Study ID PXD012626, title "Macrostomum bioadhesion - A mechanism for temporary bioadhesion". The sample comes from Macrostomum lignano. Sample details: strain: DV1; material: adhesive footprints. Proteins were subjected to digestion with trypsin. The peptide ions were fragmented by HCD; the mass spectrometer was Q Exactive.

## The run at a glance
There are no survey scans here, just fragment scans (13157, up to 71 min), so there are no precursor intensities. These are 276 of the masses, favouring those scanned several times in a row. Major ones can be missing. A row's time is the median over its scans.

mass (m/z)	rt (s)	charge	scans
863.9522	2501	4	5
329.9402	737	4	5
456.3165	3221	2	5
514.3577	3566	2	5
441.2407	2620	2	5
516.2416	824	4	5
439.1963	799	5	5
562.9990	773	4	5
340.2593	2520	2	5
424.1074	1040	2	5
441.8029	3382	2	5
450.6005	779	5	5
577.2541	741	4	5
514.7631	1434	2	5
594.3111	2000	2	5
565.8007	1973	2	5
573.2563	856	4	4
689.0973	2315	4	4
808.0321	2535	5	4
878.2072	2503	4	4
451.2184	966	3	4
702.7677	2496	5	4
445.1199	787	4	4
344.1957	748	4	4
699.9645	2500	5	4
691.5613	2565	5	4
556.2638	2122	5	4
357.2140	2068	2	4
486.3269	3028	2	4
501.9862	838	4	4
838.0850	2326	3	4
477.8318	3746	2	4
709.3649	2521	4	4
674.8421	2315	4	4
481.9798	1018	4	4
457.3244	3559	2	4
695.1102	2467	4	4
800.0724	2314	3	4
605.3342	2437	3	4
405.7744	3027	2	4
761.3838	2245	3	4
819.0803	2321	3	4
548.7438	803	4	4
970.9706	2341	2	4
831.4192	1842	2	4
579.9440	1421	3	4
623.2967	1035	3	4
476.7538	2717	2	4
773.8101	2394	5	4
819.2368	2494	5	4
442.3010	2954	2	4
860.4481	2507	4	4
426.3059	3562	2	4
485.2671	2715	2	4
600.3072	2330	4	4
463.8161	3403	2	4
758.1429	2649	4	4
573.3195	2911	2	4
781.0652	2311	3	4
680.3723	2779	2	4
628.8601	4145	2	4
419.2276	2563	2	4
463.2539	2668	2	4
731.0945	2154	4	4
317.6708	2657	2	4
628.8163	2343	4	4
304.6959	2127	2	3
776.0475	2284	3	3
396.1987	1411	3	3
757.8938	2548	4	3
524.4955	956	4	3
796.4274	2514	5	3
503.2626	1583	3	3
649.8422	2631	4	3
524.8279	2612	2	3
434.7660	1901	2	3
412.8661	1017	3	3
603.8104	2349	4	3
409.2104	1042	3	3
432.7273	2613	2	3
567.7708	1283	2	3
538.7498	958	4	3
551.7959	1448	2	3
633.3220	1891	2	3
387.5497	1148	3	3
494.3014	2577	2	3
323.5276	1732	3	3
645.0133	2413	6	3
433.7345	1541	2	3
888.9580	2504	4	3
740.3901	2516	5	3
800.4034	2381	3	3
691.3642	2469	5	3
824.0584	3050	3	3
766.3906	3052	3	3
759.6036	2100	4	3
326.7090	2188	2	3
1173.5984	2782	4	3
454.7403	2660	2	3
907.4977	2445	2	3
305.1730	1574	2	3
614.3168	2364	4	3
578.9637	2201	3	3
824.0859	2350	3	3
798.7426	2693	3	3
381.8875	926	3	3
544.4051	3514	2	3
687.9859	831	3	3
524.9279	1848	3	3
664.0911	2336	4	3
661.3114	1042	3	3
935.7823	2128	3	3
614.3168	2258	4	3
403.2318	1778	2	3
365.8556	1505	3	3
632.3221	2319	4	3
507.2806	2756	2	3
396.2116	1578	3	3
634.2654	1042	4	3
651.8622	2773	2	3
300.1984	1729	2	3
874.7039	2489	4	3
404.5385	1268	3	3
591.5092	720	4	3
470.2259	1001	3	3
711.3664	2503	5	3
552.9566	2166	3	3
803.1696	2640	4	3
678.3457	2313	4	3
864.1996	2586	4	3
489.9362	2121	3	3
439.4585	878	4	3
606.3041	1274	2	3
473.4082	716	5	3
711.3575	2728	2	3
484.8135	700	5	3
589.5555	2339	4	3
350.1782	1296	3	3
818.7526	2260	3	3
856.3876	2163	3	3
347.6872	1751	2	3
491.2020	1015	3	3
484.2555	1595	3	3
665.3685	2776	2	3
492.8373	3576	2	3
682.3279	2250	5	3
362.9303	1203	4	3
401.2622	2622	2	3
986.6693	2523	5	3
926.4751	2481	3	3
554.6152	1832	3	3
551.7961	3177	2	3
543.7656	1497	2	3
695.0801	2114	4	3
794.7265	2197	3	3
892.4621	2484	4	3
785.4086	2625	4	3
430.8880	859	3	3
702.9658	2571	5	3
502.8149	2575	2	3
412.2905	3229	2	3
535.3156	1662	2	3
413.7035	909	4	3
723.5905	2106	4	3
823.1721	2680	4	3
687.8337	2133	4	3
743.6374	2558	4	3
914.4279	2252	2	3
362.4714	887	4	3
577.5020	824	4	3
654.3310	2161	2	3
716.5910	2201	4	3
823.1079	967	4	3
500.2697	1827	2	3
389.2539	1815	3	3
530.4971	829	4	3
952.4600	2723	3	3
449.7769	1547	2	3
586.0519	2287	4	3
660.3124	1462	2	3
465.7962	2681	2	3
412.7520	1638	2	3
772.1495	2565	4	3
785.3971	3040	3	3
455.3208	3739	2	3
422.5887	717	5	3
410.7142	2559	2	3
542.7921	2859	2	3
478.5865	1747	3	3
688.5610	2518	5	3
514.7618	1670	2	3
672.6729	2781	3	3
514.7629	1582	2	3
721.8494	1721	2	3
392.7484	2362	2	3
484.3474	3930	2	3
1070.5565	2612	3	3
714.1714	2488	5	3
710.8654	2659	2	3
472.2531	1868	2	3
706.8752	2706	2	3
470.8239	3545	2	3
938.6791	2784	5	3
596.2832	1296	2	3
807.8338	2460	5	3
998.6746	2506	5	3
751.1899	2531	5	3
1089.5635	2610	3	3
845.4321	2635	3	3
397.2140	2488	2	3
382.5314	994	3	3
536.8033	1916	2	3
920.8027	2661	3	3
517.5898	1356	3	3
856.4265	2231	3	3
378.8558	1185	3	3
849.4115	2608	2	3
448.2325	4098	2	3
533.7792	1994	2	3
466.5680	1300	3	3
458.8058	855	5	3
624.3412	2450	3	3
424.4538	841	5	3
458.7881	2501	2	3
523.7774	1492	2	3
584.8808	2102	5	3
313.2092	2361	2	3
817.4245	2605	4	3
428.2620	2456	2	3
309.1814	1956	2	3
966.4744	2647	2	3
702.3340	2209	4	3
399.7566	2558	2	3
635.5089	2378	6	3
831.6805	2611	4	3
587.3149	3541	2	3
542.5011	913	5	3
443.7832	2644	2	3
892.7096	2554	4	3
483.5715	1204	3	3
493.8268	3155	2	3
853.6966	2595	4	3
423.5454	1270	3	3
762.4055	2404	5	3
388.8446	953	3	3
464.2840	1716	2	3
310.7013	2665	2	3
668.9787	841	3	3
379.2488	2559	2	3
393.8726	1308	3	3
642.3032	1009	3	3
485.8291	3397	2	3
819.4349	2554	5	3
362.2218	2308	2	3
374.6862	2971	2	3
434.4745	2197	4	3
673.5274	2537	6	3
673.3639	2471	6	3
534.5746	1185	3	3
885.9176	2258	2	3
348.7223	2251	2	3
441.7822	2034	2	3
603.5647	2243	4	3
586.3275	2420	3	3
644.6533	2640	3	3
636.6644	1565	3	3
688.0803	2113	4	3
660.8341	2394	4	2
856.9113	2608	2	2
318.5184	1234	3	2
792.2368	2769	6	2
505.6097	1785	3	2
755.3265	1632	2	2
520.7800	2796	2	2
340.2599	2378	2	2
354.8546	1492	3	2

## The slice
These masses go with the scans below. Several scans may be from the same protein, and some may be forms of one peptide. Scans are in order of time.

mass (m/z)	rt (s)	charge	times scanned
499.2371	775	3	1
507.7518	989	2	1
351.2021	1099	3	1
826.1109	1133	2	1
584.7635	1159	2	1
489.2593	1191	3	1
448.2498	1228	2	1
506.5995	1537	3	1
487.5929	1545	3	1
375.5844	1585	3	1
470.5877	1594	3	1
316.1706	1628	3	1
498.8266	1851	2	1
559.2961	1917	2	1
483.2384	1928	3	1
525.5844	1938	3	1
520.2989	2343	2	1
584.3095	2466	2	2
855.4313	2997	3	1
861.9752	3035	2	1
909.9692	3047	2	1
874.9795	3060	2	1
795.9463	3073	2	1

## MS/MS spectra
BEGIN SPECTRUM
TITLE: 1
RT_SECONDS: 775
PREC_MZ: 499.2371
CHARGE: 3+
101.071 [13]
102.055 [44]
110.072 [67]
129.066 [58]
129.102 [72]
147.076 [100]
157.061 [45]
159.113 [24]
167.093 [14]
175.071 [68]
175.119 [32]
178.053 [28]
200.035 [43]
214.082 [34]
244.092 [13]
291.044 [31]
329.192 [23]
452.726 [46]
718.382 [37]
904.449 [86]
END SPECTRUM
Marked peaks: 102.055 imm. E, 147.076 a2, 157.061 b2-H2O, 175.071 b2, 175.119 y1, 244.092 b3-H2O, 329.192 y3, 452.726 y9 2+, 718.382 y7, 904.449 y9
Assignment: SSSSGSVGESSSKGPR [0.90]
Protein: Keratin, type I cytoskeletal 10 (KRT10, P13645, Homo sapiens) (or a close relative), a common contaminant

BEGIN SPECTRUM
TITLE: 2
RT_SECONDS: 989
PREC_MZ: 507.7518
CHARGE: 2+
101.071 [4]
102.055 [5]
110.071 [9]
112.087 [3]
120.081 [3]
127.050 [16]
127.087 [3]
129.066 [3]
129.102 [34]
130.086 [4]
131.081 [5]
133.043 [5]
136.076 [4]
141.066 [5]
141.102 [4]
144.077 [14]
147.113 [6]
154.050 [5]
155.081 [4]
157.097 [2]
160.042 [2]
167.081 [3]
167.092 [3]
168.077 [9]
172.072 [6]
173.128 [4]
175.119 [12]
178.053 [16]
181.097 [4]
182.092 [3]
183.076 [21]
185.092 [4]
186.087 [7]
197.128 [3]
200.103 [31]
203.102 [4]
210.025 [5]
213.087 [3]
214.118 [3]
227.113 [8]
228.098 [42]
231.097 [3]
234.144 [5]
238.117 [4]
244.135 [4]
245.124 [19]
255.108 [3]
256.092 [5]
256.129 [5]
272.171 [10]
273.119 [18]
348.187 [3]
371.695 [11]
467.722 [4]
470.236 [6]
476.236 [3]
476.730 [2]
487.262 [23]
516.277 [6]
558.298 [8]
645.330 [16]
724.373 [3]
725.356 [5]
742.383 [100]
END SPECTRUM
Marked peaks: none
Assignment: no reliable match

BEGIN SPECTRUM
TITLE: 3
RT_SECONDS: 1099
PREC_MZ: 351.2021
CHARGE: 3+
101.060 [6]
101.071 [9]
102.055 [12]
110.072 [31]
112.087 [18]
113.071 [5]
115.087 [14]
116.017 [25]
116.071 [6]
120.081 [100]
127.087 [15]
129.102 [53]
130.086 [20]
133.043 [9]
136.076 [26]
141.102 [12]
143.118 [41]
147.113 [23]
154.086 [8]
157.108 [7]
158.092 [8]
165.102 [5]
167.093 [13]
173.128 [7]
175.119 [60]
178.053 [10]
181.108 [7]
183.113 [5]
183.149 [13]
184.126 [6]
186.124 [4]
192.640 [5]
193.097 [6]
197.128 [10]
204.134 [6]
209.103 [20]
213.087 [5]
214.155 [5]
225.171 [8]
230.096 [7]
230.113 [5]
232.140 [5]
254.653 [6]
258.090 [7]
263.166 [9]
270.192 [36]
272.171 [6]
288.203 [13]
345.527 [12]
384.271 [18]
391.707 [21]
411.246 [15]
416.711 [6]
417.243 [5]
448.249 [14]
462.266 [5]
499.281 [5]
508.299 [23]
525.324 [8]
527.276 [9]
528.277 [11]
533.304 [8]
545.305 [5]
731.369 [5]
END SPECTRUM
Marked peaks: 112.087 imm. R-NH3, 127.087 b2-NH3 2+, 133.043 imm. C(cam), 157.108 y1-H2O, 158.092 y1-NH3, 175.119 y1, 184.126 b3 2+, 254.653 y4-NH3 2+, 263.166 y4 2+, 270.192 b2, 345.527 parent-NH3 3+, 391.707 y6 2+, 411.246 y3-NH3, 448.249 y7 2+, 499.281 a4, 508.299 y4-NH3, 525.324 y4, 527.276 b4
Assignment: RLPC(+57.02)PPRR [0.50]; else RIPC(+57.02)PPRR [0.50]
These differ only by I and L, which have the same mass.
Protein: VWFA domain-containing protein (A0A1I8JFZ9)

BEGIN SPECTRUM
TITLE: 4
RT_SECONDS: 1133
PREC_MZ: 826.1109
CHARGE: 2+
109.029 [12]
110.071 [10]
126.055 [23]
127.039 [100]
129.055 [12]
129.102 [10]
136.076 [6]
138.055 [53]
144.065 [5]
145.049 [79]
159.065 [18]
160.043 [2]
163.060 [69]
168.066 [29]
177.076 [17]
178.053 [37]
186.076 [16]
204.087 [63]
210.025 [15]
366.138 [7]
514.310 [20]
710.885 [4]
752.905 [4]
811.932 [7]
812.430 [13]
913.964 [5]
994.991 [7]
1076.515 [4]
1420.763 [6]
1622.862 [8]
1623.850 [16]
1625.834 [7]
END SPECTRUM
Marked peaks: none
Assignment: unknown

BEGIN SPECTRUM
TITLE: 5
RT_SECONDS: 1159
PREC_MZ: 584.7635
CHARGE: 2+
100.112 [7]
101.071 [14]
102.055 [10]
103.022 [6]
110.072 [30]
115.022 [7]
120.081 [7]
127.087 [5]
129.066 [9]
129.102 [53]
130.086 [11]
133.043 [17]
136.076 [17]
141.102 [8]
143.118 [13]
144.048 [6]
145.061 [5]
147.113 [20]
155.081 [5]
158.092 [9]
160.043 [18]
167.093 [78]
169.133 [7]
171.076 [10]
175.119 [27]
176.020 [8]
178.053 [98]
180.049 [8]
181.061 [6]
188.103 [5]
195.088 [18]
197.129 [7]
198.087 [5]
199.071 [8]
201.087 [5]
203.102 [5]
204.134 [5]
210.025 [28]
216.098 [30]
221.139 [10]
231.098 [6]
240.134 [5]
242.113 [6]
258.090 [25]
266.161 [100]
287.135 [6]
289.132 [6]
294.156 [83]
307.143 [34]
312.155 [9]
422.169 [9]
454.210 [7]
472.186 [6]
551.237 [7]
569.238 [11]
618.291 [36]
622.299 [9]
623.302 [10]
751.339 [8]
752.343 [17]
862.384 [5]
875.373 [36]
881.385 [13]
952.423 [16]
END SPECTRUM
Marked peaks: 110.072 imm. H, 129.102 y1-H2O, 130.086 y1-NH3, 133.043 imm. C(cam), 147.113 y1, 167.093 a1, 169.133 internal-VP-CO, 195.088 b1, 197.129 internal-VP, 258.090 internal-PC(+57.02), 266.161 a2, 289.132 y2-H2O, 294.156 b2, 307.143 y2, 312.155 internal-PVD, 422.169 y3, 454.210 internal-VPC(+57.02)P, 472.186 internal-C(+57.02)PVD, 551.237 b4, 569.238 internal-PC(+57.02)PVD, 618.291 y5, 862.384 b7, 875.373 y7
Assignment: (+57.02)-HVPC(+57.02)PVDC(+57.02)K [0.50]; else H(+57.02)VPC(+57.02)PVDC(+57.02)K [0.35]
Positional isomers that this scan does not fully resolve.
Protein: VWFA domain-containing protein (A0A1I8JFZ9)

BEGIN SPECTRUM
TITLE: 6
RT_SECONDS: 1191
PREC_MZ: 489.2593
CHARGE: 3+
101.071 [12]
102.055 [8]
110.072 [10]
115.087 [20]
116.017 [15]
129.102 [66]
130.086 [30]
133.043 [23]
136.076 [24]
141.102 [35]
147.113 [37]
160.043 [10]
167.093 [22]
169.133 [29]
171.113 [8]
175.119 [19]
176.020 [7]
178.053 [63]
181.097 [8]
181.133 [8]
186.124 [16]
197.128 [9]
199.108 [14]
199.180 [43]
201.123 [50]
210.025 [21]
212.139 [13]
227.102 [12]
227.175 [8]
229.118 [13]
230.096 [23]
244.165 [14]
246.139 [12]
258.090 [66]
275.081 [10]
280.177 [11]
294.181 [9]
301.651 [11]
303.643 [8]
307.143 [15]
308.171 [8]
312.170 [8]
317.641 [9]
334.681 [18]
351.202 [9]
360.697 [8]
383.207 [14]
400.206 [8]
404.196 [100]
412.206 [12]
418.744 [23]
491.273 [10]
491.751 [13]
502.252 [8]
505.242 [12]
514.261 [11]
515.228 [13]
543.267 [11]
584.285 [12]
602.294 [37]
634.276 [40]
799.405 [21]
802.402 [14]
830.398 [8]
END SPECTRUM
Marked peaks: 129.102 y1-H2O, 130.086 y1-NH3, 133.043 imm. C(cam), 147.113 y1, 186.124 b1, 294.181 internal-PPV, 301.651 y5 2+, 307.143 y2, 334.681 b5 2+, 383.207 b6 2+, 404.196 y3, 505.242 y4, 584.285 y5-H2O, 602.294 y5
Assignment: (+57.02)-KKPC(+57.02)PPVPTPC(+57.02)K [0.55]; else K(+57.02)KPC(+57.02)PPVPTPC(+57.02)K [0.15]
Positional isomers that this scan does not fully resolve.
Protein: VWFA domain-containing protein (A0A1I8JFZ9), if the peptide is right

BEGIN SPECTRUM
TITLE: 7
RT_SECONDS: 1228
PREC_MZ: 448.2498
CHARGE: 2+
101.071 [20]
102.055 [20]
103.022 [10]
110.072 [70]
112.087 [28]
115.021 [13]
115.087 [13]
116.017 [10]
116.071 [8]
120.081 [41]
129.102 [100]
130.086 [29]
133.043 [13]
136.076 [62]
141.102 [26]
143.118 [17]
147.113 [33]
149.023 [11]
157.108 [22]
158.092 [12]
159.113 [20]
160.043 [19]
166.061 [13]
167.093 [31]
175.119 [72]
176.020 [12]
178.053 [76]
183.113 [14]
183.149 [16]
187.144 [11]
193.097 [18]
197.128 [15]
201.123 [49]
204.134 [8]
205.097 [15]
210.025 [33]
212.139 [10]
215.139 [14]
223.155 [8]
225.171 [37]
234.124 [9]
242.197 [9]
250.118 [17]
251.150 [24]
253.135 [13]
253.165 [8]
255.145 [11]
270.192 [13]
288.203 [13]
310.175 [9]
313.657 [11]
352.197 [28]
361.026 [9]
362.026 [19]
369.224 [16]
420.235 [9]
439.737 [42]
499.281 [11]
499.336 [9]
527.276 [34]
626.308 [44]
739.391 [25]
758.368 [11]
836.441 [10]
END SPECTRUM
Marked peaks: 112.087 imm. R-NH3, 133.043 imm. C(cam), 157.108 y1-H2O, 158.092 y1-NH3, 175.119 y1, 242.197 a2, 253.165 b2-NH3, 255.145 y2-NH3, 270.192 b2, 313.657 y5 2+, 352.197 y3-NH3, 369.224 y3, 439.737 parent-NH3 2+, 499.281 a4, 527.276 b4, 626.308 y5, 739.391 y6
Assignment: RLPC(+57.02)PPR [0.45]; else RIPC(+57.02)PPR [0.45]
These differ only by I and L, which have the same mass.
Protein: VWFA domain-containing protein (A0A1I8JFZ9)

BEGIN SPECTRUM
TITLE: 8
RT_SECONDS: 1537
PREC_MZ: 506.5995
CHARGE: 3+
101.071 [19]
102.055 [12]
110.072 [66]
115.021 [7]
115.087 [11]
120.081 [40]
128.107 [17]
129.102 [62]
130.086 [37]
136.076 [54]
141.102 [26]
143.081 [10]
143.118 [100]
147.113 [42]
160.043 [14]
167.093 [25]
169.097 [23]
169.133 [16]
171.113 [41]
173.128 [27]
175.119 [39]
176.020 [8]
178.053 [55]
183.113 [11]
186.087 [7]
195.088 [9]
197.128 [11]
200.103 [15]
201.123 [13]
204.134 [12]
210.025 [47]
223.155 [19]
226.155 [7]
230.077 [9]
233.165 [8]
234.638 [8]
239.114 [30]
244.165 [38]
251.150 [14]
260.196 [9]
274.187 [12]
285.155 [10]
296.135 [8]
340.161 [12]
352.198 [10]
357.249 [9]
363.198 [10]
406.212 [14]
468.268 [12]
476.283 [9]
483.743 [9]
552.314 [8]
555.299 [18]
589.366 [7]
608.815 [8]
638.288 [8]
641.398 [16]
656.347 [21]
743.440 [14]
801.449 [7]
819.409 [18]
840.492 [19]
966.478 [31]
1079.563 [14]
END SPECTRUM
Marked peaks: 110.072 imm. H, 120.081 imm. F, 136.076 imm. Y, 173.128 a2, 175.119 y1, 183.113 b2-H2O, 201.123 b2, 234.638 y3 2+, 274.187 y2, 340.161 internal-TTH, 352.198 internal-THI, 406.212 y9 3+, 468.268 y3, 483.743 y7 2+, 552.314 b5, 555.299 y4, 608.815 y9 2+, 656.347 y5, 819.409 y6, 966.478 y7, 1079.563 y8
Assignment: VTTHIFYTSH(+57.02)VR [0.90]
Protein: VWFA domain-containing protein (A0A1I8JFZ9)

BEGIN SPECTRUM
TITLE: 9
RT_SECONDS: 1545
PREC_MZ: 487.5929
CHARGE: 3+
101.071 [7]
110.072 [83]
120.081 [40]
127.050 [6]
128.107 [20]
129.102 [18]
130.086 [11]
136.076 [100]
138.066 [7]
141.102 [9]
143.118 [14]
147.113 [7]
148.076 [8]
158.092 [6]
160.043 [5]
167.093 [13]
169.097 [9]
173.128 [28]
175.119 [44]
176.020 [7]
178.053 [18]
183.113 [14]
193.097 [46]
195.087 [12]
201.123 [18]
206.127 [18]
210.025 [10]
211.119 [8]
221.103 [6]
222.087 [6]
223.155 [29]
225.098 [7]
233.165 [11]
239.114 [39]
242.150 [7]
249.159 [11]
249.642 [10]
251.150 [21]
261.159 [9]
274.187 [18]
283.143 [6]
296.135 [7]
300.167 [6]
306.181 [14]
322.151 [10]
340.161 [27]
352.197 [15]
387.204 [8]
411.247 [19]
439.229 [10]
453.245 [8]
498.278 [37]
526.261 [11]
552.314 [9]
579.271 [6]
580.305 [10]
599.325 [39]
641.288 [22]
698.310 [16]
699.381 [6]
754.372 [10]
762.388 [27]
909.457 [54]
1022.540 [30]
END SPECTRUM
Compared with scan 8, the neutral mass is about 57.02 Da lighter. Shared peaks include scan 8's b2, b5, y1 and y2. Moved by the same mass, divided by the ion's charge: scan 8's y3 to 411.247, y3 2+ to 206.127, y4 to 498.278, y5 to 599.325, y6 to 762.388.
Marked peaks: 110.072 imm. H, 120.081 imm. F, 136.076 imm. Y, 158.092 y1-NH3, 173.128 a2, 175.119 y1, 183.113 b2-H2O, 201.123 b2, 206.127 y3 2+, 211.119 internal-TH-CO, 221.103 internal-TH-H2O, 223.155 internal-HI-CO, 225.098 internal-SH, 233.165 internal-IF-CO, 239.114 internal-TH, 249.642 y4 2+, 251.150 internal-HI, 261.159 internal-IF, 274.187 y2, 300.167 y5 2+, 322.151 internal-TTH-H2O, 340.161 internal-TTH, 352.197 internal-THI, 387.204 y9 3+, 411.247 y3, 439.229 b4, 453.245 internal-TTHI, 498.278 y4, 552.314 b5, 580.305 y9 2+, 599.325 y5, 699.381 b6, 762.388 y6, 909.457 y7, 1022.540 y8
Assignment: VTTHIFYTSHVR [0.99]
Protein: VWFA domain-containing protein (A0A1I8JFZ9)

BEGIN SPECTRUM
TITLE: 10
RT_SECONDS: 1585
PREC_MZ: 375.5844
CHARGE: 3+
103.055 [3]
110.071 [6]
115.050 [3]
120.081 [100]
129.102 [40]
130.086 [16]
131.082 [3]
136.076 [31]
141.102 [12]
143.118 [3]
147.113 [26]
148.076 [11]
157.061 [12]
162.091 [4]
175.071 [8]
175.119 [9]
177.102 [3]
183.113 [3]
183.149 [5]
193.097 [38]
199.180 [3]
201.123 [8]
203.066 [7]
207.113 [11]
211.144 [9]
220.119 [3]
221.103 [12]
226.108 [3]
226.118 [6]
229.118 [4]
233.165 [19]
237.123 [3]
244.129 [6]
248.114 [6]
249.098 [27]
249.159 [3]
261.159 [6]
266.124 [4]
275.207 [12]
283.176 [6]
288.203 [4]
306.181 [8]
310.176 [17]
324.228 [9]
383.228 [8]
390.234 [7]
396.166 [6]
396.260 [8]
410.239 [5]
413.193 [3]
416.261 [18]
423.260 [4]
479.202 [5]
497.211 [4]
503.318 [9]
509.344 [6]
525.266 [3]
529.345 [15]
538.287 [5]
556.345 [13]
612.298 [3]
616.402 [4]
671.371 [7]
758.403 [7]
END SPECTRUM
Marked peaks: none
Assignment: no confident match

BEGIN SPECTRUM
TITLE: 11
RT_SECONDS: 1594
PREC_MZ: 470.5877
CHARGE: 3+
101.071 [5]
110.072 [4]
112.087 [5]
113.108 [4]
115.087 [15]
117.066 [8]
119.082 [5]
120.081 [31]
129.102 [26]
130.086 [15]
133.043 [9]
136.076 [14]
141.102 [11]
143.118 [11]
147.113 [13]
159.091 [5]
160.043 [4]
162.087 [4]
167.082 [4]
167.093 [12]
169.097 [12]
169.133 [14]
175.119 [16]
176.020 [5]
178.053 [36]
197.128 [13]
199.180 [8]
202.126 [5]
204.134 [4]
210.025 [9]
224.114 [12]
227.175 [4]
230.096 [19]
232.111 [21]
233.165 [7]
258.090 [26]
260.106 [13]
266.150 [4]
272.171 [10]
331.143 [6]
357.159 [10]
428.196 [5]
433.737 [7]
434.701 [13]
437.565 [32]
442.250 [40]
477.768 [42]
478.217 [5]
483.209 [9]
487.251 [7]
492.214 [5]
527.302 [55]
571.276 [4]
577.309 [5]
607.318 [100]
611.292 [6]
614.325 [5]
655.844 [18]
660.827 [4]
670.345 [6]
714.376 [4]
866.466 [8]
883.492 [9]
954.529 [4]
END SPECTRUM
Marked peaks: 112.087 imm. R-NH3, 133.043 imm. C(cam), 141.102 internal-AP-CO, 169.097 internal-AP, 169.133 a2, 175.119 y1, 197.128 b2, 230.096 internal-PC(+57.02)-CO, 232.111 internal-C(+57.02)V-CO, 258.090 internal-PC(+57.02), 260.106 internal-C(+57.02)V, 272.171 y2, 331.143 internal-C(+57.02)VA, 357.159 b3, 428.196 internal-PC(+57.02)VA, 433.737 y7-NH3 2+, 437.565 y11 3+, 442.250 y7 2+, 477.768 y8 2+, 527.302 y9 2+, 571.276 y4-NH3, 607.318 y10 2+, 655.844 y11 2+, 670.345 y5-NH3, 866.466 y7-NH3, 883.492 y7, 954.529 y8
Assignment: VPC(+57.02)VAPVVC(+57.02)RPR [0.99]
Protein: VWFA domain-containing protein (A0A1I8JFZ9)

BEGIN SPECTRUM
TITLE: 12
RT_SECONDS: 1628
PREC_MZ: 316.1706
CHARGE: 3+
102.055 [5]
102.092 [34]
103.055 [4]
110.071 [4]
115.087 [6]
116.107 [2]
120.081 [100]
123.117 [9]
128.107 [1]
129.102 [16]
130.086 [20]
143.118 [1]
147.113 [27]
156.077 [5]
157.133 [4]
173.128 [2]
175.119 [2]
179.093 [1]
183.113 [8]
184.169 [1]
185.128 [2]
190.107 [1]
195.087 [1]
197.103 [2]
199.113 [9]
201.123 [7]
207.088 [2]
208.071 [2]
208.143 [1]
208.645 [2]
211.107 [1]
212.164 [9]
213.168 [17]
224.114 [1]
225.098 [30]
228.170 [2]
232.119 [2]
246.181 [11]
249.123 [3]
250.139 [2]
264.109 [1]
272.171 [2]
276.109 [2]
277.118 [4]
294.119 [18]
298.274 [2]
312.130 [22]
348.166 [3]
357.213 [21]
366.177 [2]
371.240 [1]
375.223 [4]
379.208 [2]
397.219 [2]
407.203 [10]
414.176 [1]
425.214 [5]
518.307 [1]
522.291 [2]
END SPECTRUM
Marked peaks: 102.055 imm. E, 110.071 imm. H, 120.081 imm. F, 129.102 y1-H2O, 130.086 y1-NH3, 147.113 y1, 173.128 internal-SL-CO, 183.113 internal-SL-H2O, 197.103 a2, 201.123 internal-SL, 207.088 b2-H2O, 225.098 b2, 228.170 y2-H2O, 246.181 y2, 249.123 internal-FE-CO, 277.118 internal-FE, 294.119 b3-H2O, 312.130 b3, 357.213 y3-H2O, 375.223 y3, 397.219 a4, 407.203 b4-H2O, 425.214 b4, 522.291 y4
Assignment: SHSLFEVK [0.99]
Protein: VWFA domain-containing protein (A0A1I8JFZ9)

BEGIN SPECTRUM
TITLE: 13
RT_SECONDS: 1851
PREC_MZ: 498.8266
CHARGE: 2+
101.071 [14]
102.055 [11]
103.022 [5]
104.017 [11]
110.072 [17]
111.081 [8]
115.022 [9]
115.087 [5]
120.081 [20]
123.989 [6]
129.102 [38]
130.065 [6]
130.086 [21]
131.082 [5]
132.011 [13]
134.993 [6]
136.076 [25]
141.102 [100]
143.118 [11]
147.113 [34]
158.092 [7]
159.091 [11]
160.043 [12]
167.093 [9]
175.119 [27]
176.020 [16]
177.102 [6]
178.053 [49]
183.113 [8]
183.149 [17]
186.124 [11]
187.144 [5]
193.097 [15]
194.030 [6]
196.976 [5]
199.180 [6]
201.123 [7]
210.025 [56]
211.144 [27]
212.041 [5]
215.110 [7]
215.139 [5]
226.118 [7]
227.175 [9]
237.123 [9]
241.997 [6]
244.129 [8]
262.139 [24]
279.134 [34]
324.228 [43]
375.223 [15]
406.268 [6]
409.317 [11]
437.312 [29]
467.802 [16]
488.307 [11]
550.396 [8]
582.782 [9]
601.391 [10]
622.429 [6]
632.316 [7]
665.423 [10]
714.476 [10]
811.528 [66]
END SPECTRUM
Marked peaks: 129.102 y1-H2O, 130.086 y1-NH3, 147.113 y1, 186.124 b1, 244.129 y2-H2O, 262.139 y2, 324.228 internal-PLL, 375.223 y3, 406.268 y7 2+, 437.312 internal-PLLL, 488.307 y4, 550.396 internal-PLLLL, 601.391 y5, 622.429 b5, 665.423 internal-PLLLLD, 714.476 y6, 811.528 y7
Assignment: (+57.02)-KPLLLLDK [0.80]; else K(+57.02)PLLLLDK [0.05]
Positional isomers that this scan does not fully resolve.
Protein: VWFA domain-containing protein (A0A1I8JFZ9)

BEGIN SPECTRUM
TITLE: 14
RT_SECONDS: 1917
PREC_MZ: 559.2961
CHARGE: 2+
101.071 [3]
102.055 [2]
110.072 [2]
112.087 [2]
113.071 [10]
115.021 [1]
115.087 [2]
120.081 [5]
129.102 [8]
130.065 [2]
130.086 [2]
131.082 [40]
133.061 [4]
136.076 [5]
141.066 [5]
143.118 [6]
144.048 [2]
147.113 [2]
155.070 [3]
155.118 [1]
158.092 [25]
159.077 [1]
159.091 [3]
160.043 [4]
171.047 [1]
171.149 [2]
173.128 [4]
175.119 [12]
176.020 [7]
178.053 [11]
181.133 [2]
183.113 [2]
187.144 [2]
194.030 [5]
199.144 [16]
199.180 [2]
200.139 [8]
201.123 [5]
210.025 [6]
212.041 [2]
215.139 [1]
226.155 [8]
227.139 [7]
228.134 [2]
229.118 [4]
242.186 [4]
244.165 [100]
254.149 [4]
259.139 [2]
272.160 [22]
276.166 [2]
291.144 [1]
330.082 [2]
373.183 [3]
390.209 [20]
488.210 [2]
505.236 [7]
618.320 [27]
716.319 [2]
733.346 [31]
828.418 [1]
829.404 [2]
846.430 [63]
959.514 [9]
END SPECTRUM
Marked peaks: none
Assignment: not identified

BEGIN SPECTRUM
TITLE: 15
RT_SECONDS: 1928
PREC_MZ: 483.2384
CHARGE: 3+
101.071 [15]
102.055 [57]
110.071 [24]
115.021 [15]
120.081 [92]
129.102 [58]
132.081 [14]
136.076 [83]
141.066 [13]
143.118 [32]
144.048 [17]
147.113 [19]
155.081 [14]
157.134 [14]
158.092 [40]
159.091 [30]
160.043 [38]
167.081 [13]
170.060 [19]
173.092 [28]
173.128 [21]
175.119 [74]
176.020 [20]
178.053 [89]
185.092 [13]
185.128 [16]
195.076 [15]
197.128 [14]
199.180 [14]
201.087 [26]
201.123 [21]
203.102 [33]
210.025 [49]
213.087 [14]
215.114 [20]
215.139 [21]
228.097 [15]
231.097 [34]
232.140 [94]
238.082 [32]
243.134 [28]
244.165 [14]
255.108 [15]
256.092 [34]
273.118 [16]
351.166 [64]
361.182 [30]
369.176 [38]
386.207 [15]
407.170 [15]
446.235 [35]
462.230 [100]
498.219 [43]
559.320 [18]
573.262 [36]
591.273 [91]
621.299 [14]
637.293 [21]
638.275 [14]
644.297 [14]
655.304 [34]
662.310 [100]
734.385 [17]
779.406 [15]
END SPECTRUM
Marked peaks: 101.071 imm. Q, 102.055 imm. E, 158.092 a1, 175.119 y1, 215.114 y2-NH3, 232.140 y2, 255.108 b2-H2O, 256.092 b2-NH3, 273.118 b2, 361.182 y3, 369.176 b3-NH3, 386.207 b3, 462.230 y4, 498.219 b4-NH3, 573.262 y5-H2O, 591.273 y5, 644.297 y6-H2O, 655.304 b6-H2O, 662.310 y6
Assignment: (+57.02)-QSLEASLAETEGR [0.70]
Protein: Keratin, type I cytoskeletal 10 (KRT10, P13645, Homo sapiens) (or a close relative), a common contaminant, if the peptide is right

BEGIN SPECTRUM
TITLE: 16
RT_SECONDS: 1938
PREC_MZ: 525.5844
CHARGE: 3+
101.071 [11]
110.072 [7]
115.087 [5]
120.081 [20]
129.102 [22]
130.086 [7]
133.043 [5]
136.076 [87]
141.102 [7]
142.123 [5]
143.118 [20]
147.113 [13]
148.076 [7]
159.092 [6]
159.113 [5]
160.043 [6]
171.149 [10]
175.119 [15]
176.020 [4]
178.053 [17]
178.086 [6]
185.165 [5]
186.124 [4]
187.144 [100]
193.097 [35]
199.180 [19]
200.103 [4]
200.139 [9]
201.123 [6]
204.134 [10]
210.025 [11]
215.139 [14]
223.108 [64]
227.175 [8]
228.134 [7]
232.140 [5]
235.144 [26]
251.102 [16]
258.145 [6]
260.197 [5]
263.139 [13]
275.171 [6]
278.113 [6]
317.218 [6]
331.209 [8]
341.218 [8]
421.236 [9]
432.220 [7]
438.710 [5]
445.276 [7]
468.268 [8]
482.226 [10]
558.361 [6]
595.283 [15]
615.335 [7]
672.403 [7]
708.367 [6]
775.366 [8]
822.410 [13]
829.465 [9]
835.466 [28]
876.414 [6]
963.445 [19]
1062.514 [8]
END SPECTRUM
Marked peaks: 110.072 imm. H, 120.081 imm. F, 133.043 imm. C(cam), 136.076 imm. Y, 175.119 y1, 223.108 a2, 251.102 b2, 331.209 y3, 438.710 y7 2+, 468.268 y4, 482.226 y8 2+, 615.335 y5, 775.366 y6, 876.414 y7, 963.445 y8, 1062.514 y9
Assignment: SYYVVSTC(+57.02)FHGVR [0.99]
Protein: VWFA domain-containing protein (A0A1I8JFZ9)

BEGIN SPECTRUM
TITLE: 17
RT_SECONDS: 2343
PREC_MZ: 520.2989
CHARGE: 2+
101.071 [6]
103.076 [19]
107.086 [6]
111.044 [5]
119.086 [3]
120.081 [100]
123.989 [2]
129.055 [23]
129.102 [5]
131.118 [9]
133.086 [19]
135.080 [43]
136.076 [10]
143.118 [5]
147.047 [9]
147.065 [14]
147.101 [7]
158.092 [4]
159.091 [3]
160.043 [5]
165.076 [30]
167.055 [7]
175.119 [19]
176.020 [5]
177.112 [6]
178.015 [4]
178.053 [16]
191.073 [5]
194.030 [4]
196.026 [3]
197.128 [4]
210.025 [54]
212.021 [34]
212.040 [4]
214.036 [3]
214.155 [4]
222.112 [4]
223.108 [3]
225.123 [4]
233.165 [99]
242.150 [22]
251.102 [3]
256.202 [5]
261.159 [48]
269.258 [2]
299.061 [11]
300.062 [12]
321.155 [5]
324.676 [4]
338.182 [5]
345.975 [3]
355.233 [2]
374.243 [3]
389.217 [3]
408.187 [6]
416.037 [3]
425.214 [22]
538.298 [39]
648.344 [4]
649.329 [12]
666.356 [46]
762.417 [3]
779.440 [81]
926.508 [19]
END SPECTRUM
Marked peaks: 101.071 imm. Q, 120.081 imm. F, 136.076 imm. Y, 158.092 y1-NH3, 175.119 y1, 214.155 internal-LQ-CO, 223.108 internal-SY-CO, 233.165 a2, 242.150 internal-LQ, 251.102 internal-SY, 261.159 b2, 321.155 y2-NH3, 324.676 y5-H2O 2+, 338.182 y2, 355.233 internal-LQI, 374.243 b3, 389.217 internal-FLQ, 408.187 y3-NH3, 425.214 y3, 538.298 y4, 648.344 y5-H2O, 649.329 y5-NH3, 666.356 y5, 762.417 y6-NH3, 779.440 y6, 926.508 y7
Assignment: LFLQISYR [0.99]
Protein: VWFA domain-containing protein (A0A1I8JFZ9)

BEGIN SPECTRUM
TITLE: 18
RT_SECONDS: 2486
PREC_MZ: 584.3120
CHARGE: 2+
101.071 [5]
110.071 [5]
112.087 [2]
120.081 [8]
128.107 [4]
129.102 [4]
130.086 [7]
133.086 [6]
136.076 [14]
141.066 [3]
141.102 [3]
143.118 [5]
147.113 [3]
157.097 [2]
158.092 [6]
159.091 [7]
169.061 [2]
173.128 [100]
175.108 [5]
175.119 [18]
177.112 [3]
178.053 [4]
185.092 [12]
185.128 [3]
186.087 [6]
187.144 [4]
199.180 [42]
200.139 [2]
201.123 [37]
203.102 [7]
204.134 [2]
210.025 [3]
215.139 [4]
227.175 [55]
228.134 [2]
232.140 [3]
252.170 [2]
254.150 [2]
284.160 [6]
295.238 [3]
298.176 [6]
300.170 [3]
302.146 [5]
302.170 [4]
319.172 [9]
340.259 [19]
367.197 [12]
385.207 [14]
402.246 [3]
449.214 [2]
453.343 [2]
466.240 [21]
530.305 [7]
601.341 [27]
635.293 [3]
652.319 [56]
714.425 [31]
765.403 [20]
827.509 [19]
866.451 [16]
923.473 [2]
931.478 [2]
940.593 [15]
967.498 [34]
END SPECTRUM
Marked peaks: 112.087 imm. R-NH3, 120.081 imm. F, 158.092 y1-NH3, 159.091 imm. W, 173.128 a2, 175.108 internal-TT-CO, 175.119 y1, 185.092 internal-TT-H2O, 187.144 internal-IT-CO, 201.123 b2, 203.102 internal-TT, 215.139 internal-IT, 232.140 y2, 284.160 b3-H2O, 300.170 internal-IW, 302.146 y3-NH3, 302.170 b3, 319.172 y3, 385.207 b4-H2O, 449.214 y4-NH3, 466.240 y4, 635.293 y5-NH3, 652.319 y5, 765.403 y6, 866.451 y7, 967.498 y8
Assignment: SITTIWFSGR [0.99]
Protein: VWFA domain-containing protein (A0A1I8JFZ9)
Likely also present: LLLLIAQQVR, charge 2, m/z 583.88; its peaks: 227.175 b2, 340.259 b3, 402.246 y3, 453.343 b4, 530.305 y4, 601.341 y5, 714.425 y6, 827.509 y7, 940.593 y8

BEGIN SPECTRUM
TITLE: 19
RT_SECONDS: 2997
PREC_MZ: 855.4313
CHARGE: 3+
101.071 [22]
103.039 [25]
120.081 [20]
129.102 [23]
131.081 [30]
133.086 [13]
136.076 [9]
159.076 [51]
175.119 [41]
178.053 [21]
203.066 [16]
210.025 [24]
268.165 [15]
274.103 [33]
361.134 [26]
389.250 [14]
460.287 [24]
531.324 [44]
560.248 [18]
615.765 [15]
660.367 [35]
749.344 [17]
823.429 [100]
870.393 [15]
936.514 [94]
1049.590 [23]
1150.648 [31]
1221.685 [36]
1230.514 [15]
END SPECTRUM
Marked peaks: 101.071 imm. Q, 131.081 a2, 136.076 imm. Y, 159.076 b2, 175.119 y1, 203.066 internal-DS, 274.103 b3, 361.134 b4, 389.250 y3, 460.287 y4, 531.324 y5, 615.765 b12 2+, 660.367 y6, 749.344 b15-H2O 2+, 823.429 y7, 936.514 y8, 1049.590 y9, 1150.648 y10, 1221.685 y11, 1230.514 b12
Assignment: SADSPDDKTANQLATILYEAATLR [0.99]
Protein: Histidine kinase/HSP90-like ATPase domain-containing protein (BOX15_Mlig026879g2, A0A267DKT5)

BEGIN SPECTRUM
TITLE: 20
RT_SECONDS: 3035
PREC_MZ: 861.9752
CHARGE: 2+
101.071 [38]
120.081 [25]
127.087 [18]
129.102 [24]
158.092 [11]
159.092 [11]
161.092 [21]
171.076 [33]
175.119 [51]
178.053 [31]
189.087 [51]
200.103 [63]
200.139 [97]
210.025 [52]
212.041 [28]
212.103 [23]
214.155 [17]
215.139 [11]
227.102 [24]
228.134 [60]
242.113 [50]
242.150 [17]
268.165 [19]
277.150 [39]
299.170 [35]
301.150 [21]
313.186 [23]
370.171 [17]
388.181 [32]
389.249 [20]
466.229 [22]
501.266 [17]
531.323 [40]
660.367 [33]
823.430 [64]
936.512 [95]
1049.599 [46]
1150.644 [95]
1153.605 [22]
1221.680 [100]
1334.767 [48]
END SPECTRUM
Marked peaks: 101.071 imm. Q, 158.092 y1-NH3, 161.092 a2, 171.076 b2-H2O, 175.119 y1, 189.087 b2, 200.103 internal-AQ, 214.155 internal-QL-CO, 215.139 internal-TI, 242.113 b3-H2O, 242.150 internal-QL, 301.150 internal-TAQ, 313.186 internal-AQL, 370.171 b4-H2O, 388.181 b4, 389.249 y3, 501.266 b5, 531.323 y5, 660.367 y6, 823.430 y7, 936.512 y8, 1049.599 y9, 1150.644 y10, 1221.680 y11, 1334.767 y12
Assignment: STAQLATILYEAATLR with an M+1 precursor [0.99]
Protein: a variant or close relative of Histidine kinase/HSP90-like ATPase domain-containing protein (BOX15_Mlig026879g2, A0A267DKT5)

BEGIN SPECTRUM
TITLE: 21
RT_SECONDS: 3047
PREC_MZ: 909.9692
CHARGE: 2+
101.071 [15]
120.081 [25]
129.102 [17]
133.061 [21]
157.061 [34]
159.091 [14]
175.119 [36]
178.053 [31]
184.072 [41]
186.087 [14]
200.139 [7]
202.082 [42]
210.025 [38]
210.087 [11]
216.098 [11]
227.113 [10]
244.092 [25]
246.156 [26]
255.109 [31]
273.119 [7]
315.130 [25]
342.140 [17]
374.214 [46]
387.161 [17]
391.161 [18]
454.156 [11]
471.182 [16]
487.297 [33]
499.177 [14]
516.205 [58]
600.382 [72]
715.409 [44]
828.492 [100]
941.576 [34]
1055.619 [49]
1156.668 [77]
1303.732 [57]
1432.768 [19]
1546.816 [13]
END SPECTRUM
Marked peaks: 101.071 imm. Q, 120.081 imm. F, 175.119 y1, 184.072 b2-H2O, 186.087 internal-AN, 202.082 b2, 216.098 internal-TN, 244.092 internal-NE, 246.156 y2, 255.109 b3-H2O, 273.119 b3, 315.130 internal-ANE, 374.214 y3, 387.161 b4, 391.161 internal-NEF, 487.297 y4, 499.177 b5-NH3, 516.205 b5, 600.382 y5, 715.409 y6, 828.492 y7, 941.576 y8, 1055.619 y9, 1156.668 y10, 1303.732 y11, 1432.768 y12, 1546.816 y13
Assignment: (+57.02)-GSANEFTNILDLIQAR [0.70]
Protein: Tetraspanin (BOX15_Mlig019757g1, A0A267GPF0), if the peptide is right

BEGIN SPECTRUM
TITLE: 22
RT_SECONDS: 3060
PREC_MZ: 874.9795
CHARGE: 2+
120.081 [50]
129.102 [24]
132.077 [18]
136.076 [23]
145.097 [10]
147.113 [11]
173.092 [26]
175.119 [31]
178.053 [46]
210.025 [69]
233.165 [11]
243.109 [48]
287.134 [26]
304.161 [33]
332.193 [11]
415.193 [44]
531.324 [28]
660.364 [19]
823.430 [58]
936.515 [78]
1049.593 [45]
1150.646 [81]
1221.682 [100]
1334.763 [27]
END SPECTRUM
Against scan 19, the neutral mass is about 815.33 Da lighter. Recurring here: that scan's y1, y5, y6, y7, y8, y9, y10 and y11. Shifted by that mass: that scan's b12 to 415.193 (b4 here).
Marked peaks: 136.076 imm. Y, 145.097 a2, 173.092 b2, 175.119 y1, 243.109 internal-NQ, 287.134 b3, 415.193 b4, 531.324 y5, 660.364 y6, 823.430 y7, 936.515 y8, 1049.593 y9, 1150.646 y10, 1221.682 y11, 1334.763 y12
Assignment: TANQLATILYEAATLR [0.99]
Protein: Histidine kinase/HSP90-like ATPase domain-containing protein (BOX15_Mlig026879g2, A0A267DKT5)

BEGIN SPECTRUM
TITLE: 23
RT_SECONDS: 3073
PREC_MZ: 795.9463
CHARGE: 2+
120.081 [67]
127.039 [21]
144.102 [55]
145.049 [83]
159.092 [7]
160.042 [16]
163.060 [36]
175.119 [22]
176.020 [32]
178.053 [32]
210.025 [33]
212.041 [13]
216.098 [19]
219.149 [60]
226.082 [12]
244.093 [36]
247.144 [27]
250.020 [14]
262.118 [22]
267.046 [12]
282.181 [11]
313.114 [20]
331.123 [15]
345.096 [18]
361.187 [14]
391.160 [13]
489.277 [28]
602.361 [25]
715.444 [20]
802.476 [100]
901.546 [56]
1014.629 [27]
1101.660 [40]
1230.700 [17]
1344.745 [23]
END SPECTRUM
Marked peaks: 120.081 imm. F, 175.119 y1, 216.098 internal-NE-CO, 219.149 a2, 226.082 internal-NE-H2O, 244.093 internal-NE, 247.144 b2, 262.118 internal-FN, 313.114 internal-NES-H2O, 331.123 internal-NES, 361.187 b3, 391.160 internal-FNE, 489.277 y4, 602.361 y5, 715.444 y6, 802.476 y7, 901.546 y8, 1014.629 y9, 1101.660 y10, 1230.700 y11, 1344.745 y12
Assignment: VFNESLVSLINSLR [0.99]
Protein: Uncharacterized protein (BOX15_Mlig003961g1, A0A267ECZ4)

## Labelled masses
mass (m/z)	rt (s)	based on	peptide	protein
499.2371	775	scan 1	SSSSGSVGESSSKGPR	KRT10 of Homo sapiens (or a close relative), a contaminant
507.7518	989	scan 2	unknown	-
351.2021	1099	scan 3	RLPC(+57.02)PPRR (I or L uncertain)	VWFA domain-containing protein (A0A1I8JFZ9)
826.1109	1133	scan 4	unknown	-
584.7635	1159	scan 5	(+57.02)-HVPC(+57.02)PVDC(+57.02)K (site uncertain)	VWFA domain-containing protein (A0A1I8JFZ9)
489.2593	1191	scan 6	(+57.02)-KKPC(+57.02)PPVPTPC(+57.02)K (uncertain)	VWFA domain-containing protein (A0A1I8JFZ9), if the peptide is right
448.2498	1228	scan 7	RLPC(+57.02)PPR (I or L uncertain)	VWFA domain-containing protein (A0A1I8JFZ9)
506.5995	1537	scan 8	VTTHIFYTSH(+57.02)VR	VWFA domain-containing protein (A0A1I8JFZ9)
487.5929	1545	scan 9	VTTHIFYTSHVR	VWFA domain-containing protein (A0A1I8JFZ9)
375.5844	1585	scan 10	unknown	-
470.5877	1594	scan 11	VPC(+57.02)VAPVVC(+57.02)RPR	VWFA domain-containing protein (A0A1I8JFZ9)
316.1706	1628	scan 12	SHSLFEVK	VWFA domain-containing protein (A0A1I8JFZ9)
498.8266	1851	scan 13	(+57.02)-KPLLLLDK (site uncertain)	VWFA domain-containing protein (A0A1I8JFZ9)
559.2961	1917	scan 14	unknown	-
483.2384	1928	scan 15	(+57.02)-QSLEASLAETEGR (uncertain)	KRT10 of Homo sapiens (or a close relative), a contaminant, if the peptide is right
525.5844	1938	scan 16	SYYVVSTC(+57.02)FHGVR	VWFA domain-containing protein (A0A1I8JFZ9)
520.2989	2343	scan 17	LFLQISYR	VWFA domain-containing protein (A0A1I8JFZ9)
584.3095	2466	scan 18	SITTIWFSGR	VWFA domain-containing protein (A0A1I8JFZ9)
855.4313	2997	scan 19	SADSPDDKTANQLATILYEAATLR	Histidine kinase/HSP90-like ATPase domain-containing protein (A0A267DKT5)
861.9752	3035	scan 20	STAQLATILYEAATLR with an M+1 precursor	a variant or close relative of Histidine kinase/HSP90-like ATPase domain-containing protein (A0A267DKT5)
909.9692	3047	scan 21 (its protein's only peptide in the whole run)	(+57.02)-GSANEFTNILDLIQAR (uncertain)	Tetraspanin (A0A267GPF0), if the peptide is right (rests on one peptide)
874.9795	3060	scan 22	TANQLATILYEAATLR	Histidine kinase/HSP90-like ATPase domain-containing protein (A0A267DKT5)
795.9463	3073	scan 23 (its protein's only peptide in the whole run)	VFNESLVSLINSLR	Uncharacterized protein (A0A267ECZ4) (rests on one peptide)

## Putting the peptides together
- Scans 3, 5, 7, 8, 9, 11, 12, 13, 16, 17 and 18: 10 peptides of VWFA domain-containing protein (A0A1I8JFZ9). These scans cover residues 1356-1363, 1419-1426, 1468-1479, 1569-1576, 1655-1662, 4730-4739, 4751-4759, 4806-4817 and 4910-4922 of its 5061 residues. Scan 6 may belong here too.
- Scans 19, 20 and 22: 3 peptides of Histidine kinase/HSP90-like ATPase domain-containing protein (BOX15_Mlig026879g2, A0A267DKT5) or of its close relatives.